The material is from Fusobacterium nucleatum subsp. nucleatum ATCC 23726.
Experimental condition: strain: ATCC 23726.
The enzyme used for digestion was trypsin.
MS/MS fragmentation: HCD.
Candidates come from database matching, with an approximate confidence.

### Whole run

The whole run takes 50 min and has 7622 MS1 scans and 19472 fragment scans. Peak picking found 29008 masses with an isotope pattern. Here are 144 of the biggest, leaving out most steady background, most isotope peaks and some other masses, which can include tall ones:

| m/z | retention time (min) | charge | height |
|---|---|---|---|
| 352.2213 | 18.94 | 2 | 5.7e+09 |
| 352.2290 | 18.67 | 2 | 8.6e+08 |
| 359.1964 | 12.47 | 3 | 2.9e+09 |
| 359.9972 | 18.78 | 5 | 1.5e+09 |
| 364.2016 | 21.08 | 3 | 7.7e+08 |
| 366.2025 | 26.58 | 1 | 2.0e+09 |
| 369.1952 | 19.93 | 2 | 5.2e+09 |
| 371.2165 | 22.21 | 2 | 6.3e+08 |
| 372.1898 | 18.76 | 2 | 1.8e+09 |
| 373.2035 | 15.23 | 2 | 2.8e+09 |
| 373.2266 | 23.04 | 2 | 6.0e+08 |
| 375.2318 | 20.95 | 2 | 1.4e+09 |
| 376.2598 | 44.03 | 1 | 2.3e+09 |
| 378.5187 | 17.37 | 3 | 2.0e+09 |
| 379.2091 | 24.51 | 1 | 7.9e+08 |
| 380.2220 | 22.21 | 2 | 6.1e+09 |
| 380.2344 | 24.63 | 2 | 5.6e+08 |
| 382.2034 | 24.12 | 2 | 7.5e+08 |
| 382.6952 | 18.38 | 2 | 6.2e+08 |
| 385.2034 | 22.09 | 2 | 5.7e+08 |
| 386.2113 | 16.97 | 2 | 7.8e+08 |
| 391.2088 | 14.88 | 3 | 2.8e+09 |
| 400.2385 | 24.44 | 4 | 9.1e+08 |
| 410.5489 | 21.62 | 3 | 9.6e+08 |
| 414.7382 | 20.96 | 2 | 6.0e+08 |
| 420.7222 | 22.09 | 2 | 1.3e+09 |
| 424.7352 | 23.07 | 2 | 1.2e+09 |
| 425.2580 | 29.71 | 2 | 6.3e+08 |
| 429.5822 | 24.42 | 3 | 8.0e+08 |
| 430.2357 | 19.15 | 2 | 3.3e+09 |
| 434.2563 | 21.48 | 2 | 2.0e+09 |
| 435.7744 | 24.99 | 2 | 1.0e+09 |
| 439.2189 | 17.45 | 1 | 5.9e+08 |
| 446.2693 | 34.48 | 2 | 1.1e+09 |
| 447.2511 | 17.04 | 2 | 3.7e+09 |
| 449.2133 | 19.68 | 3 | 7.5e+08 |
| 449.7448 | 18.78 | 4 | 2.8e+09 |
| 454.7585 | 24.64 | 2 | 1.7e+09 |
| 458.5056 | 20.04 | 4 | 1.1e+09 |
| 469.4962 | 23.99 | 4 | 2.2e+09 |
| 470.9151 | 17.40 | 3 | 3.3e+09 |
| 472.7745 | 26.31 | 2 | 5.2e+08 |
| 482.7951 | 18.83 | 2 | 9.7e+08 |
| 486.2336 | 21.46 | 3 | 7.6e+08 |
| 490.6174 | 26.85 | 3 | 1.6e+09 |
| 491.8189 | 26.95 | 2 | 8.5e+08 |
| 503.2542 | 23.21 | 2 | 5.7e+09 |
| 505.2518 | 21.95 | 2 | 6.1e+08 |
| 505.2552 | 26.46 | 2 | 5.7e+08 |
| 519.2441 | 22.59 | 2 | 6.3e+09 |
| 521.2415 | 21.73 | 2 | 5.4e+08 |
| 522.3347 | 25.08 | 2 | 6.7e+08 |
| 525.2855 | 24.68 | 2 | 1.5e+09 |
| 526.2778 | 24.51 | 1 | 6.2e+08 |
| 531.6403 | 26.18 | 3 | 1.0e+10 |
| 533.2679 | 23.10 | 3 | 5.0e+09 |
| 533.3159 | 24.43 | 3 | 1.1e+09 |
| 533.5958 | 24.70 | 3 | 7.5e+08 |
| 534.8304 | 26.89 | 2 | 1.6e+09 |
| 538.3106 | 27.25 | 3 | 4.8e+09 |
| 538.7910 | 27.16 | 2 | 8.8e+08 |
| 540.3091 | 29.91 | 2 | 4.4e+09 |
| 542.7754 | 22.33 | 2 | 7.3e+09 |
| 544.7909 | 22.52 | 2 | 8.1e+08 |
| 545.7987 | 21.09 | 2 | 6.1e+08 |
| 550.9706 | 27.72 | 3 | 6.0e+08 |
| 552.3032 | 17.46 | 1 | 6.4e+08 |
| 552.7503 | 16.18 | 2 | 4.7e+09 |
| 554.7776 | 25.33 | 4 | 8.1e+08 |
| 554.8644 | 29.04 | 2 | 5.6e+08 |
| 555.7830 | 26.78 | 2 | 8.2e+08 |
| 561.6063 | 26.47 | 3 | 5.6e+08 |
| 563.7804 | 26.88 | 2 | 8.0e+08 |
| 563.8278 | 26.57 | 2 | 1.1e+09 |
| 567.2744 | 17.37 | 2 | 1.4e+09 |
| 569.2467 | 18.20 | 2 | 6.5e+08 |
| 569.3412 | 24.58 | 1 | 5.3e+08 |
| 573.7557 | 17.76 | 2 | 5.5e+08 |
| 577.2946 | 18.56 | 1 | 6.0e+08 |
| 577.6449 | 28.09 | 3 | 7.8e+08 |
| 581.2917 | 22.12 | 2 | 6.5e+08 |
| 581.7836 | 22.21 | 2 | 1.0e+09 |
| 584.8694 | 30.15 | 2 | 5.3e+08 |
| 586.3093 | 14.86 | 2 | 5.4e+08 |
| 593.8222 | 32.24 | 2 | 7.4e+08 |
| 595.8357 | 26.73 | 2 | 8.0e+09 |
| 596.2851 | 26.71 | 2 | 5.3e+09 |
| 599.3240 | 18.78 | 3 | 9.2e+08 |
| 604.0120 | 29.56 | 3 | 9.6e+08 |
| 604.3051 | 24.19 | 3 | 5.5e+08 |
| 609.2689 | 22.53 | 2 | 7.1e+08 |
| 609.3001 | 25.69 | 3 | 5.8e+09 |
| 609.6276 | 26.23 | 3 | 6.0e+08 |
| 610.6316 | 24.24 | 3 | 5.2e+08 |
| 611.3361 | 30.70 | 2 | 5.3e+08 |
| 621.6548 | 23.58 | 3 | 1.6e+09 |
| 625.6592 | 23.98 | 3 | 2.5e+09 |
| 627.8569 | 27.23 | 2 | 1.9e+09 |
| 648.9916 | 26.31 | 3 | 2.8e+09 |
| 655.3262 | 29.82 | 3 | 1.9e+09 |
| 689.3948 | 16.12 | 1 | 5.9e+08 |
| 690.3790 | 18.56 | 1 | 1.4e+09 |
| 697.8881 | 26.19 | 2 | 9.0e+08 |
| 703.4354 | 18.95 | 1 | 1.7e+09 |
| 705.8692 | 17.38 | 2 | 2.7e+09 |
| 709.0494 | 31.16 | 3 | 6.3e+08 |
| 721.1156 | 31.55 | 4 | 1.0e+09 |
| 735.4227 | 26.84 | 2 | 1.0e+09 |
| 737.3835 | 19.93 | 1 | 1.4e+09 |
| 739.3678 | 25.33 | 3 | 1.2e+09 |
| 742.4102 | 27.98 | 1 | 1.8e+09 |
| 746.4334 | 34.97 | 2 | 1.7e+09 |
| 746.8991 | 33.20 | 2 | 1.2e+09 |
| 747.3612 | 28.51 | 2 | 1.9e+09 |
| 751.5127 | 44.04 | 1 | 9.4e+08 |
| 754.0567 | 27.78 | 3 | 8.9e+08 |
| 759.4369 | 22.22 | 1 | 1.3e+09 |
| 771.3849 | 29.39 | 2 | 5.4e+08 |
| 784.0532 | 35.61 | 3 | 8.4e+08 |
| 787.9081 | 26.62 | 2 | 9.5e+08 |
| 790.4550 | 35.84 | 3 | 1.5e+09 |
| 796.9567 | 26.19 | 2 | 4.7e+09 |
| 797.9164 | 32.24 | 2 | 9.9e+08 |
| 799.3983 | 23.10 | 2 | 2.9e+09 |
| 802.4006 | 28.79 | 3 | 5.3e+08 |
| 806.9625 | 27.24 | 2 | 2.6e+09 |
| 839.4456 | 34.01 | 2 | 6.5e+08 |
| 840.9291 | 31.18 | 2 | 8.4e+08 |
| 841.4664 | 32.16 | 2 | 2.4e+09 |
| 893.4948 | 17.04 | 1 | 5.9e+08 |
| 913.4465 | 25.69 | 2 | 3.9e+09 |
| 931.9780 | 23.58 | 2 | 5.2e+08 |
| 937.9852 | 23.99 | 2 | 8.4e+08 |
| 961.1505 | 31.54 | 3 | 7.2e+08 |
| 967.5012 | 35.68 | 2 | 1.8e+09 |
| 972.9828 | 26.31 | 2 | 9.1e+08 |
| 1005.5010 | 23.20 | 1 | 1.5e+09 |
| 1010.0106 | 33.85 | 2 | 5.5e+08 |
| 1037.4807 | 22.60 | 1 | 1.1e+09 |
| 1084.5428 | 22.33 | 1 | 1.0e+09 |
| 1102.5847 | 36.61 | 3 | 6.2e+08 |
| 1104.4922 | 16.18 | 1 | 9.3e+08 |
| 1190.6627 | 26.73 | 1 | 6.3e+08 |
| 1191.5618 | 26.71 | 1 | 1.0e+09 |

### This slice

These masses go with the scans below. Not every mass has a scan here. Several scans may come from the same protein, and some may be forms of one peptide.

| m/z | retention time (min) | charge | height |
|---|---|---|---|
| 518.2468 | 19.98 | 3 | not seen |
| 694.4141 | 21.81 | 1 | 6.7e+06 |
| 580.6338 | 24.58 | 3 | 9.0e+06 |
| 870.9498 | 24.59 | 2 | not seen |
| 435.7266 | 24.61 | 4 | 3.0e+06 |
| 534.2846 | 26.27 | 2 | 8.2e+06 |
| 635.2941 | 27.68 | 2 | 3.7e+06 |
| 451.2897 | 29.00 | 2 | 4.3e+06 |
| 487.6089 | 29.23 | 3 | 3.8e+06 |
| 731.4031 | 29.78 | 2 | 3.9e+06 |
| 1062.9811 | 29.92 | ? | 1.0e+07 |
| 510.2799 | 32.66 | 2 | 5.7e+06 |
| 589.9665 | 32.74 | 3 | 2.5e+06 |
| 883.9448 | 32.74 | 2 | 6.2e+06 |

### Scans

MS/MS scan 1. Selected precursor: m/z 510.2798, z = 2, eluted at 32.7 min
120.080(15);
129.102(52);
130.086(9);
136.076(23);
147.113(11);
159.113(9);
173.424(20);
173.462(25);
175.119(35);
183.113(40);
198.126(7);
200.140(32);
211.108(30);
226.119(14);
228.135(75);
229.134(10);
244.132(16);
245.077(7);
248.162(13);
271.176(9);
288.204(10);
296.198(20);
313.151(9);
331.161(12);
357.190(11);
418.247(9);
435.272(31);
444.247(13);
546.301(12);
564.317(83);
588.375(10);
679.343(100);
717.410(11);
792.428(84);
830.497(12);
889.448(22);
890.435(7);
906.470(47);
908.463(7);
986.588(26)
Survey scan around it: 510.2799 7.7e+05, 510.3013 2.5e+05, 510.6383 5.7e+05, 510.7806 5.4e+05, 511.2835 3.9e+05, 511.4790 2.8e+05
Rank 1: LNIDEFIR (confidence 0.99)
Source protein: ATPase AAA-type core domain-containing protein (HMPREF0397_1131, D5RD46)
Assignments:
  120.08 Imm-F
  175.12 y(1)
  200.14 a(2)
  211.11 b(2)-NH3
  228.14 b(2)
  245.08 internal DE
  271.18 y(2)-NH3
  288.20 y(2)
  418.25 y(3)-NH3
  435.27 y(3)
  546.30 y(4)-H2O
  564.32 y(4)
  679.34 y(5)
  792.43 y(6)
  889.45 y(7)-NH3
  906.47 y(7)

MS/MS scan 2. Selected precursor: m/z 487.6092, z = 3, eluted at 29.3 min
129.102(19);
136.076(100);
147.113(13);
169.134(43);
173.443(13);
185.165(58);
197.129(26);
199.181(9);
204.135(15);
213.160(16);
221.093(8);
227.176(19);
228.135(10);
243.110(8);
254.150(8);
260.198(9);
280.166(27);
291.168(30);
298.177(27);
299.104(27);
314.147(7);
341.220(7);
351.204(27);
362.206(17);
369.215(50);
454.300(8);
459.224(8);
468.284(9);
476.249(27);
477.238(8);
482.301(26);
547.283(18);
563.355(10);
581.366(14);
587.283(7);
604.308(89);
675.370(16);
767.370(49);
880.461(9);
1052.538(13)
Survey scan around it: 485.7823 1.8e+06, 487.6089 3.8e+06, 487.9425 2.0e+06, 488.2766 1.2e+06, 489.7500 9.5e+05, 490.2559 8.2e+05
Rank 1: VLPVTAIYGANASGK (confidence 0.99)
Source protein: ATPase AAA-type core domain-containing protein (HMPREF0397_1131, D5RD46)
Assignments:
  129.10 y(1)-H2O
  136.08 Imm-Y
  147.11 y(1)
  169.13 internal PV-CO
  185.17 a(2)
  197.13 internal PV
  204.14 y(2)
  213.16 b(2)
  221.09 internal YG
  243.11 internal GAN
  280.17 internal PVT-H2O
  291.17 y(3)
  298.18 internal PVT
  314.15 internal GANA
  362.21 y(4)
  369.22 internal PVTA
  459.22 y(5)-NH3
  476.25 y(5)
  482.30 internal PVTAI
  547.28 y(6)
  563.36 b(6)-H2O
  581.37 b(6)
  587.28 y(7)-NH3
  604.31 y(7)
  767.37 y(8)
  880.46 y(9)
  1052.54 y(11)

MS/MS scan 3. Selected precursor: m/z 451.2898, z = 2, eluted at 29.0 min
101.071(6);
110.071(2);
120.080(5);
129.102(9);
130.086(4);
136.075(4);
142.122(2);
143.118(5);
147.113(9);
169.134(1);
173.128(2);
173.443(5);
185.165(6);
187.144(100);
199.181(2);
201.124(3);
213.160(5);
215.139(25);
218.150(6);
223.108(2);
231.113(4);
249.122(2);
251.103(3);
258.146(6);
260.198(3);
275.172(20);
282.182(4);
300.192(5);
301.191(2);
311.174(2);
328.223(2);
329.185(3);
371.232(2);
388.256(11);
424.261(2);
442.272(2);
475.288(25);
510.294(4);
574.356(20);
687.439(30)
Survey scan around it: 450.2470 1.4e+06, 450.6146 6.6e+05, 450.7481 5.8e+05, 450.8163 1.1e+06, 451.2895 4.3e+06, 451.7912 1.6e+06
Rank 1: TLLVSLGAK (confidence 0.99)
Source protein: ATPase AAA-type core domain-containing protein (HMPREF0397_1131, D5RD46)
Assignments:
  129.10 y(1)-H2O
  130.09 y(1)-NH3
  147.11 y(1)
  185.17 internal LV-CO
  187.14 a(2)
  201.12 y(2)-NH3
  213.16 internal LV
  215.14 b(2)
  218.15 y(2)
  258.15 y(3)-NH3
  275.17 y(3)
  282.18 internal LVS-H2O
  300.19 internal LVS
  328.22 b(3)
  329.19 internal SLGA
  371.23 y(4)-NH3
  388.26 y(4)
  475.29 y(5)
  574.36 y(6)
  687.44 y(7)

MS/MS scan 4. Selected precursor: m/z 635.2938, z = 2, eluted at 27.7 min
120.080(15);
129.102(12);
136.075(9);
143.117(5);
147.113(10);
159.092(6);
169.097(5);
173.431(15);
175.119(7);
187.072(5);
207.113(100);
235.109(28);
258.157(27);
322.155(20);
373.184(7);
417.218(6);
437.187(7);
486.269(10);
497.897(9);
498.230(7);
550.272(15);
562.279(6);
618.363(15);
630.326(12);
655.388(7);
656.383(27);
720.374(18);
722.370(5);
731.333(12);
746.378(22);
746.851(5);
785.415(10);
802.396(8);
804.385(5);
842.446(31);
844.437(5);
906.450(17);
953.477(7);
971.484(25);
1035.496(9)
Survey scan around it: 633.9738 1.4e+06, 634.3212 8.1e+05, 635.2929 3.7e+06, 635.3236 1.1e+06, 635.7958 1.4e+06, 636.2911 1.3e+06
Rank 1: SFEGEGILDM[+15.9949]R (confidence 0.99)
Source protein: ATPase AAA-type core domain-containing protein (HMPREF0397_1131, D5RD46)
Assignments:
  120.08 Imm-F
  175.12 y(1)
  187.07 internal EG
  207.11 a(2)
  235.11 b(2)
  258.16 y(2)-CH4SO
  322.16 y(2)
  373.18 y(3)-CH4SO
  437.19 y(3)
  486.27 y(4)-CH4SO
  550.27 y(4)
  720.37 y(6)
  842.45 y(8)-CH4SO
  906.45 y(8)
  971.48 y(9)-CH4SO
  1035.50 y(9)

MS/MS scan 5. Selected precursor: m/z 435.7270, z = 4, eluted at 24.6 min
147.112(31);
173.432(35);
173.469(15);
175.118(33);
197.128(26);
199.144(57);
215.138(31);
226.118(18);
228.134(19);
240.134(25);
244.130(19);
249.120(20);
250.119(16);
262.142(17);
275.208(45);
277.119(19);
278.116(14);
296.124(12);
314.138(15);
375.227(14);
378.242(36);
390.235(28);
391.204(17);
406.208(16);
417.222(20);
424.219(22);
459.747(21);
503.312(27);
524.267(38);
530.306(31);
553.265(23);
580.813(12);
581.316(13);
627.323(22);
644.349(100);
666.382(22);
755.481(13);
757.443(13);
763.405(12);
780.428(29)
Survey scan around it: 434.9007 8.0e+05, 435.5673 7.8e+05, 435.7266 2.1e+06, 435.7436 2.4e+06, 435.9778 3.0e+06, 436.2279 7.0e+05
Rank 1: EKPSEFEINYIDKK (confidence 0.90)
Source protein: ATPase AAA-type core domain-containing protein (HMPREF0397_1131, D5RD46)
Assignments:
  147.11 y(1)
  240.13 b(2)-H2O
  275.21 y(2)
  390.24 y(3)
  424.22 b(4)-H2O
  503.31 y(4)
  553.27 b(5)-H2O
  666.38 y(5)
  763.41 y(6)-NH3
  780.43 y(6)

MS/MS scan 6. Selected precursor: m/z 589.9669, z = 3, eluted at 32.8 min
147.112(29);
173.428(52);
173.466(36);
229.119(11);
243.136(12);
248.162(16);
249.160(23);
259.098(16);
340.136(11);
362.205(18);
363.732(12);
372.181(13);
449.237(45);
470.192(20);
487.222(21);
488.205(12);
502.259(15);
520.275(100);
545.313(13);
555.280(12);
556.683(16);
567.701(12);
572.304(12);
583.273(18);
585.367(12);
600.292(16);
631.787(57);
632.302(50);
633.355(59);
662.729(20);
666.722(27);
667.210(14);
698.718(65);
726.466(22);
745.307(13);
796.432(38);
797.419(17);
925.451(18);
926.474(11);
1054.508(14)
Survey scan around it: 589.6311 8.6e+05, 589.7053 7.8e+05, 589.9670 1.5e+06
Rank 1: IDNSGILEEYLASNTK as its M+1 isotope (confidence 0.99)
Source protein: ATPase AAA-type core domain-containing protein (HMPREF0397_1131, D5RD46)
Assignments:
  147.11 y(1)
  229.12 b(2)
  243.14 internal LE
  248.16 y(2)
  362.21 y(3)
  449.24 y(4)
  470.19 b(5)-NH3
  487.22 b(5)
  502.26 y(5)-H2O
  520.28 y(5)
  572.30 a(6)
  583.27 b(6)-NH3
  600.29 b(6)
  633.36 y(6)
  796.43 y(7)
  925.45 y(8)
  1054.51 y(9)

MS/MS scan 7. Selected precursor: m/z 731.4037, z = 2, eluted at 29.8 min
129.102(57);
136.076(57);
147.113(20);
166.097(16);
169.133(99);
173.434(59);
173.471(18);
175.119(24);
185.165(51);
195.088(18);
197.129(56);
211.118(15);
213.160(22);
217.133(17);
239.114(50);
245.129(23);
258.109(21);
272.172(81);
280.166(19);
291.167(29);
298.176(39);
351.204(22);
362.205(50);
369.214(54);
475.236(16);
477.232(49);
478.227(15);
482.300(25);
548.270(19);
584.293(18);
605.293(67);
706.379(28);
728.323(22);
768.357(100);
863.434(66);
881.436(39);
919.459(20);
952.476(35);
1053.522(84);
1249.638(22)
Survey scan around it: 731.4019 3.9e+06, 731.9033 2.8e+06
Relative to scan 2, this peptide measures about 0.99 Da heavier. The peaks in common include scan 2's b(2), y(1), y(3) and y(4). Moved by the same mass: scan 2's y(5) to 477.23, y(6) to 548.27, y(7) to 605.29, y(8) to 768.36, y(9) to 881.44.
Rank 1: VLPVTAIYGAN[+0.9840]ASGK (confidence 0.99)
Source protein: ATPase AAA-type core domain-containing protein (HMPREF0397_1131, D5RD46)
Assignments:
  129.10 y(1)-H2O
  136.08 Imm-Y
  147.11 y(1)
  169.13 internal PV-CO
  185.17 a(2)
  197.13 internal PV
  213.16 b(2)
  258.11 internal AN[+0.9840]A
  280.17 internal PVT-H2O
  291.17 y(3)
  298.18 internal PVT
  362.21 y(4)
  369.21 internal PVTA
  477.23 y(5)
  482.30 internal PVTAI
  548.27 y(6)
  605.29 y(7)
  768.36 y(8)
  863.43 y(9)-H2O
  881.44 y(9)
  952.48 y(10)
  1053.52 y(11)
  1249.64 y(13)

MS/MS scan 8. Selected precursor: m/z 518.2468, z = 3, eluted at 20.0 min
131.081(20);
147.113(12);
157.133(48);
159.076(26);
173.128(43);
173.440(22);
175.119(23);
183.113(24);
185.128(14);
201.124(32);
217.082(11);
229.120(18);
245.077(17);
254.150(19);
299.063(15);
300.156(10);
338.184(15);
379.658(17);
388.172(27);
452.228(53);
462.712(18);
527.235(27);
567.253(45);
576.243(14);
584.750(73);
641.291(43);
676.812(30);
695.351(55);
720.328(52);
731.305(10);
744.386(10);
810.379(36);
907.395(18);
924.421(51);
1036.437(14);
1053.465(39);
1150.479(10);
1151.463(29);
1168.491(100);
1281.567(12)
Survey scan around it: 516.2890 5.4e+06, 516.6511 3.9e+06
Rank 1: ISAIDENDKDNYR (confidence 0.99)
Source protein: ATPase AAA-type core domain-containing protein (HMPREF0397_1131, D5RD46)
Assignments:
  131.08 internal SA-CO
  157.13 internal AI-CO
  159.08 internal SA
  173.13 a(2)
  175.12 y(1)
  183.11 b(2)-H2O
  185.13 internal AI
  201.12 b(2)
  217.08 internal DE-CO
  229.12 internal ID
  245.08 internal DE
  254.15 b(3)-H2O
  300.16 internal AID
  338.18 y(2)
  452.23 y(3)
  462.71 y(7)^2
  527.24 y(8)^2
  567.25 y(4)
  584.75 y(9)^2
  641.29 y(10)^2
  676.81 y(11)^2
  695.35 y(5)
  720.33 y(12)^2
  810.38 y(6)
  907.40 y(7)-NH3
  924.42 y(7)
  1036.44 y(8)-NH3
  1053.47 y(8)
  1150.48 y(9)-H2O
  1151.46 y(9)-NH3
  1168.49 y(9)
  1281.57 y(10)

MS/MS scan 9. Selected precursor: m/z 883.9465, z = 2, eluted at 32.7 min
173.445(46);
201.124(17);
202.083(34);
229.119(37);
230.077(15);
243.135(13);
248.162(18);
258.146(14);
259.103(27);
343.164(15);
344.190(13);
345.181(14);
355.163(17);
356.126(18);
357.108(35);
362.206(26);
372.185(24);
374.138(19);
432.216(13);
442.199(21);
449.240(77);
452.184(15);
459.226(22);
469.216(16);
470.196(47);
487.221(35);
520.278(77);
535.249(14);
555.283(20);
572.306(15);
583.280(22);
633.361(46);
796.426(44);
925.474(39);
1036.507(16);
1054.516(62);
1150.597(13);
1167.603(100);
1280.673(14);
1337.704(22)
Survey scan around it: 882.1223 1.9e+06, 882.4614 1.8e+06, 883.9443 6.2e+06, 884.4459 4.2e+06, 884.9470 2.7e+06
Rank 1: IDNSGILEEYLASNTK (confidence 0.99)
Source protein: ATPase AAA-type core domain-containing protein (HMPREF0397_1131, D5RD46)
Assignments:
  201.12 a(2)
  202.08 internal NS
  229.12 b(2)
  230.08 internal DN
  243.14 internal LE
  248.16 y(2)
  258.15 internal SGI
  343.16 b(3)
  345.18 y(3)-NH3
  362.21 y(3)
  432.22 y(4)-NH3
  449.24 y(4)
  459.23 a(5)
  470.20 b(5)-NH3
  487.22 b(5)
  520.28 y(5)
  583.28 b(6)-NH3
  633.36 y(6)
  796.43 y(7)
  925.47 y(8)
  1036.51 y(9)-H2O
  1054.52 y(9)
  1167.60 y(10)
  1280.67 y(11)
  1337.70 y(12)

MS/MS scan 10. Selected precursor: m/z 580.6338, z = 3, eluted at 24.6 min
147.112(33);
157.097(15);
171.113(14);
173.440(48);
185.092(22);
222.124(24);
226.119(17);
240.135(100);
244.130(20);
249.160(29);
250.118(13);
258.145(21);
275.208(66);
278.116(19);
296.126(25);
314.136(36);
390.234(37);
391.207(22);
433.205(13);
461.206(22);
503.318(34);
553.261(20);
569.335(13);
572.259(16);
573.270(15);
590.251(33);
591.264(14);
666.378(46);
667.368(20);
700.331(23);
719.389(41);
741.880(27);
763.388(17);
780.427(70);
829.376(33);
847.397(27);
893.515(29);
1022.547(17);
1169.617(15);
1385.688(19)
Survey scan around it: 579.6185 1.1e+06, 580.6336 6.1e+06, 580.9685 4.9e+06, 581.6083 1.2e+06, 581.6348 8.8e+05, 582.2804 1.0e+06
Same neutral mass as scan 5, in a different charge state and at about the same time. Recurring here: scan 5's y(1), y(2), y(3), y(4), y(5) and y(6).
Rank 1: EKPSEFEINYIDKK (confidence 0.99)
Source protein: ATPase AAA-type core domain-containing protein (HMPREF0397_1131, D5RD46)
Assignments:
  147.11 y(1)
  157.10 internal PS-CO
  185.09 internal PS
  240.14 b(2)-H2O
  244.13 internal DK
  250.12 internal NY-CO
  258.15 b(2)
  275.21 y(2)
  278.12 internal NY
  296.13 internal PSE-H2O
  314.14 internal PSE
  390.23 y(3)
  461.21 internal PSEF
  503.32 y(4)
  553.26 b(5)-H2O
  666.38 y(5)
  700.33 b(6)-H2O
  741.88 y(12)^2
  763.39 y(6)-NH3
  780.43 y(6)
  829.38 b(7)-H2O
  847.40 b(7)
  893.52 y(7)
  1022.55 y(8)
  1169.62 y(9)
  1385.69 y(11)

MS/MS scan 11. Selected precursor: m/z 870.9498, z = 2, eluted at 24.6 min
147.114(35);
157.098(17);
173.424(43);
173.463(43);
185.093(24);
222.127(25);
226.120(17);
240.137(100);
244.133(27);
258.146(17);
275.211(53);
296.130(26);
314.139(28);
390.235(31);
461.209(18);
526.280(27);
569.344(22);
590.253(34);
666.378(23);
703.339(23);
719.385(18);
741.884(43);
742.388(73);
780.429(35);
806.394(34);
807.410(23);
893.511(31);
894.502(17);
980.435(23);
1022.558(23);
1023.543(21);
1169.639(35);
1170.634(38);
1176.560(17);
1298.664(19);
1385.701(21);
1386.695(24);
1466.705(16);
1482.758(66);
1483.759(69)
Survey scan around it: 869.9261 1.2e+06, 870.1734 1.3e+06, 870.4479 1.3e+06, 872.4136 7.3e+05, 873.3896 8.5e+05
Rank 1: EKPSEFEINYIDKK as its M+1 isotope (confidence 0.99)
Source protein: ATPase AAA-type core domain-containing protein (HMPREF0397_1131, D5RD46)
Assignments:
  147.11 y(1)
  157.10 internal PS-CO
  185.09 internal PS
  240.14 b(2)-H2O
  244.13 internal DK
  258.15 b(2)
  275.21 y(2)
  390.24 y(3)
  461.21 internal PSEF
  590.25 internal PSEFE
  666.38 y(5)
  741.88 y(12)^2
  742.39 y(12)^2 isotope
  780.43 y(6)
  893.51 y(7)
  1022.56 y(8)
  1169.64 y(9)
  1170.63 y(9) isotope
  1298.66 y(10)
  1385.70 y(11)
  1386.70 y(11) isotope
  1482.76 y(12)
  1483.76 y(12) isotope

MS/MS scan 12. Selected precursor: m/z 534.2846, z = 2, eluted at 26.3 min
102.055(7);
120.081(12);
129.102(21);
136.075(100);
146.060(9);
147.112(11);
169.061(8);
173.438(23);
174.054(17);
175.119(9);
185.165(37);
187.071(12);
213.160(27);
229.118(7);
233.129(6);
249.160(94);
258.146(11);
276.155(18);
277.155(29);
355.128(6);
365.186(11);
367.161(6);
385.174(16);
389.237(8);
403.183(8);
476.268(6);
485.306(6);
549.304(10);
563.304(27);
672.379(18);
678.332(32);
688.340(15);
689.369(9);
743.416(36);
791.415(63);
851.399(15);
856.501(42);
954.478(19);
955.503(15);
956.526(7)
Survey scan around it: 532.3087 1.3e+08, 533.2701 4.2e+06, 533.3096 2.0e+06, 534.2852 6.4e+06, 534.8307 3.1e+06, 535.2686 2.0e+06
Rank 1: LYLDSSIEK (confidence 0.99)
Source protein: ATPase AAA-type core domain-containing protein (HMPREF0397_1131, D5RD46)
Assignments:
  102.06 Imm-E
  129.10 y(1)-H2O
  136.08 Imm-Y
  147.11 y(1)
  229.12 internal LD
  249.16 a(2)
  258.15 y(2)-H2O
  276.16 y(2)
  277.16 b(2)
  389.24 y(3)
  403.18 internal LDSS
  476.27 y(4)
  563.30 y(5)
  678.33 y(6)
  791.42 y(7)
  954.48 y(8)

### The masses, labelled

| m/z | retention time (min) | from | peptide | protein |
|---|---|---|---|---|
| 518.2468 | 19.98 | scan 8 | ISAIDENDKDNYR | ATPase AAA-type core domain-containing protein (D5RD46) |
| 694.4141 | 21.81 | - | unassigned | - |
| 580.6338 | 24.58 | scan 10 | EKPSEFEINYIDKK | ATPase AAA-type core domain-containing protein (D5RD46) |
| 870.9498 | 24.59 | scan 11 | EKPSEFEINYIDKK as its M+1 isotope | ATPase AAA-type core domain-containing protein (D5RD46) |
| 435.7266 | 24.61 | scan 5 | EKPSEFEINYIDKK | ATPase AAA-type core domain-containing protein (D5RD46) |
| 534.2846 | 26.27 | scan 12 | LYLDSSIEK | ATPase AAA-type core domain-containing protein (D5RD46) |
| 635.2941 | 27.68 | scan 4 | SFEGEGILDM[+15.9949]R | ATPase AAA-type core domain-containing protein (D5RD46) |
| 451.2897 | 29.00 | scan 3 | TLLVSLGAK | ATPase AAA-type core domain-containing protein (D5RD46) |
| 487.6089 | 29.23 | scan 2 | VLPVTAIYGANASGK | ATPase AAA-type core domain-containing protein (D5RD46) |
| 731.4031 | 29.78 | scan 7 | VLPVTAIYGAN[+0.9840]ASGK | ATPase AAA-type core domain-containing protein (D5RD46) |
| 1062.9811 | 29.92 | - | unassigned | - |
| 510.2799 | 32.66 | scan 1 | LNIDEFIR | ATPase AAA-type core domain-containing protein (D5RD46) |
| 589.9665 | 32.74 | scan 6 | IDNSGILEEYLASNTK as its M+1 isotope | ATPase AAA-type core domain-containing protein (D5RD46) |
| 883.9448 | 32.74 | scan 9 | IDNSGILEEYLASNTK | ATPase AAA-type core domain-containing protein (D5RD46) |

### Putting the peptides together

- Scans 1, 2, 3, 4, 5, 6, 7, 8, 9, 10, 11 and 12: 8 peptides of ATPase AAA-type core domain-containing protein (HMPREF0397_1131, D5RD46). These scans cover residues 12-22, 41-55, 98-111, 124-139, 160-168, 181-197 and 256-268 of its 420 residues.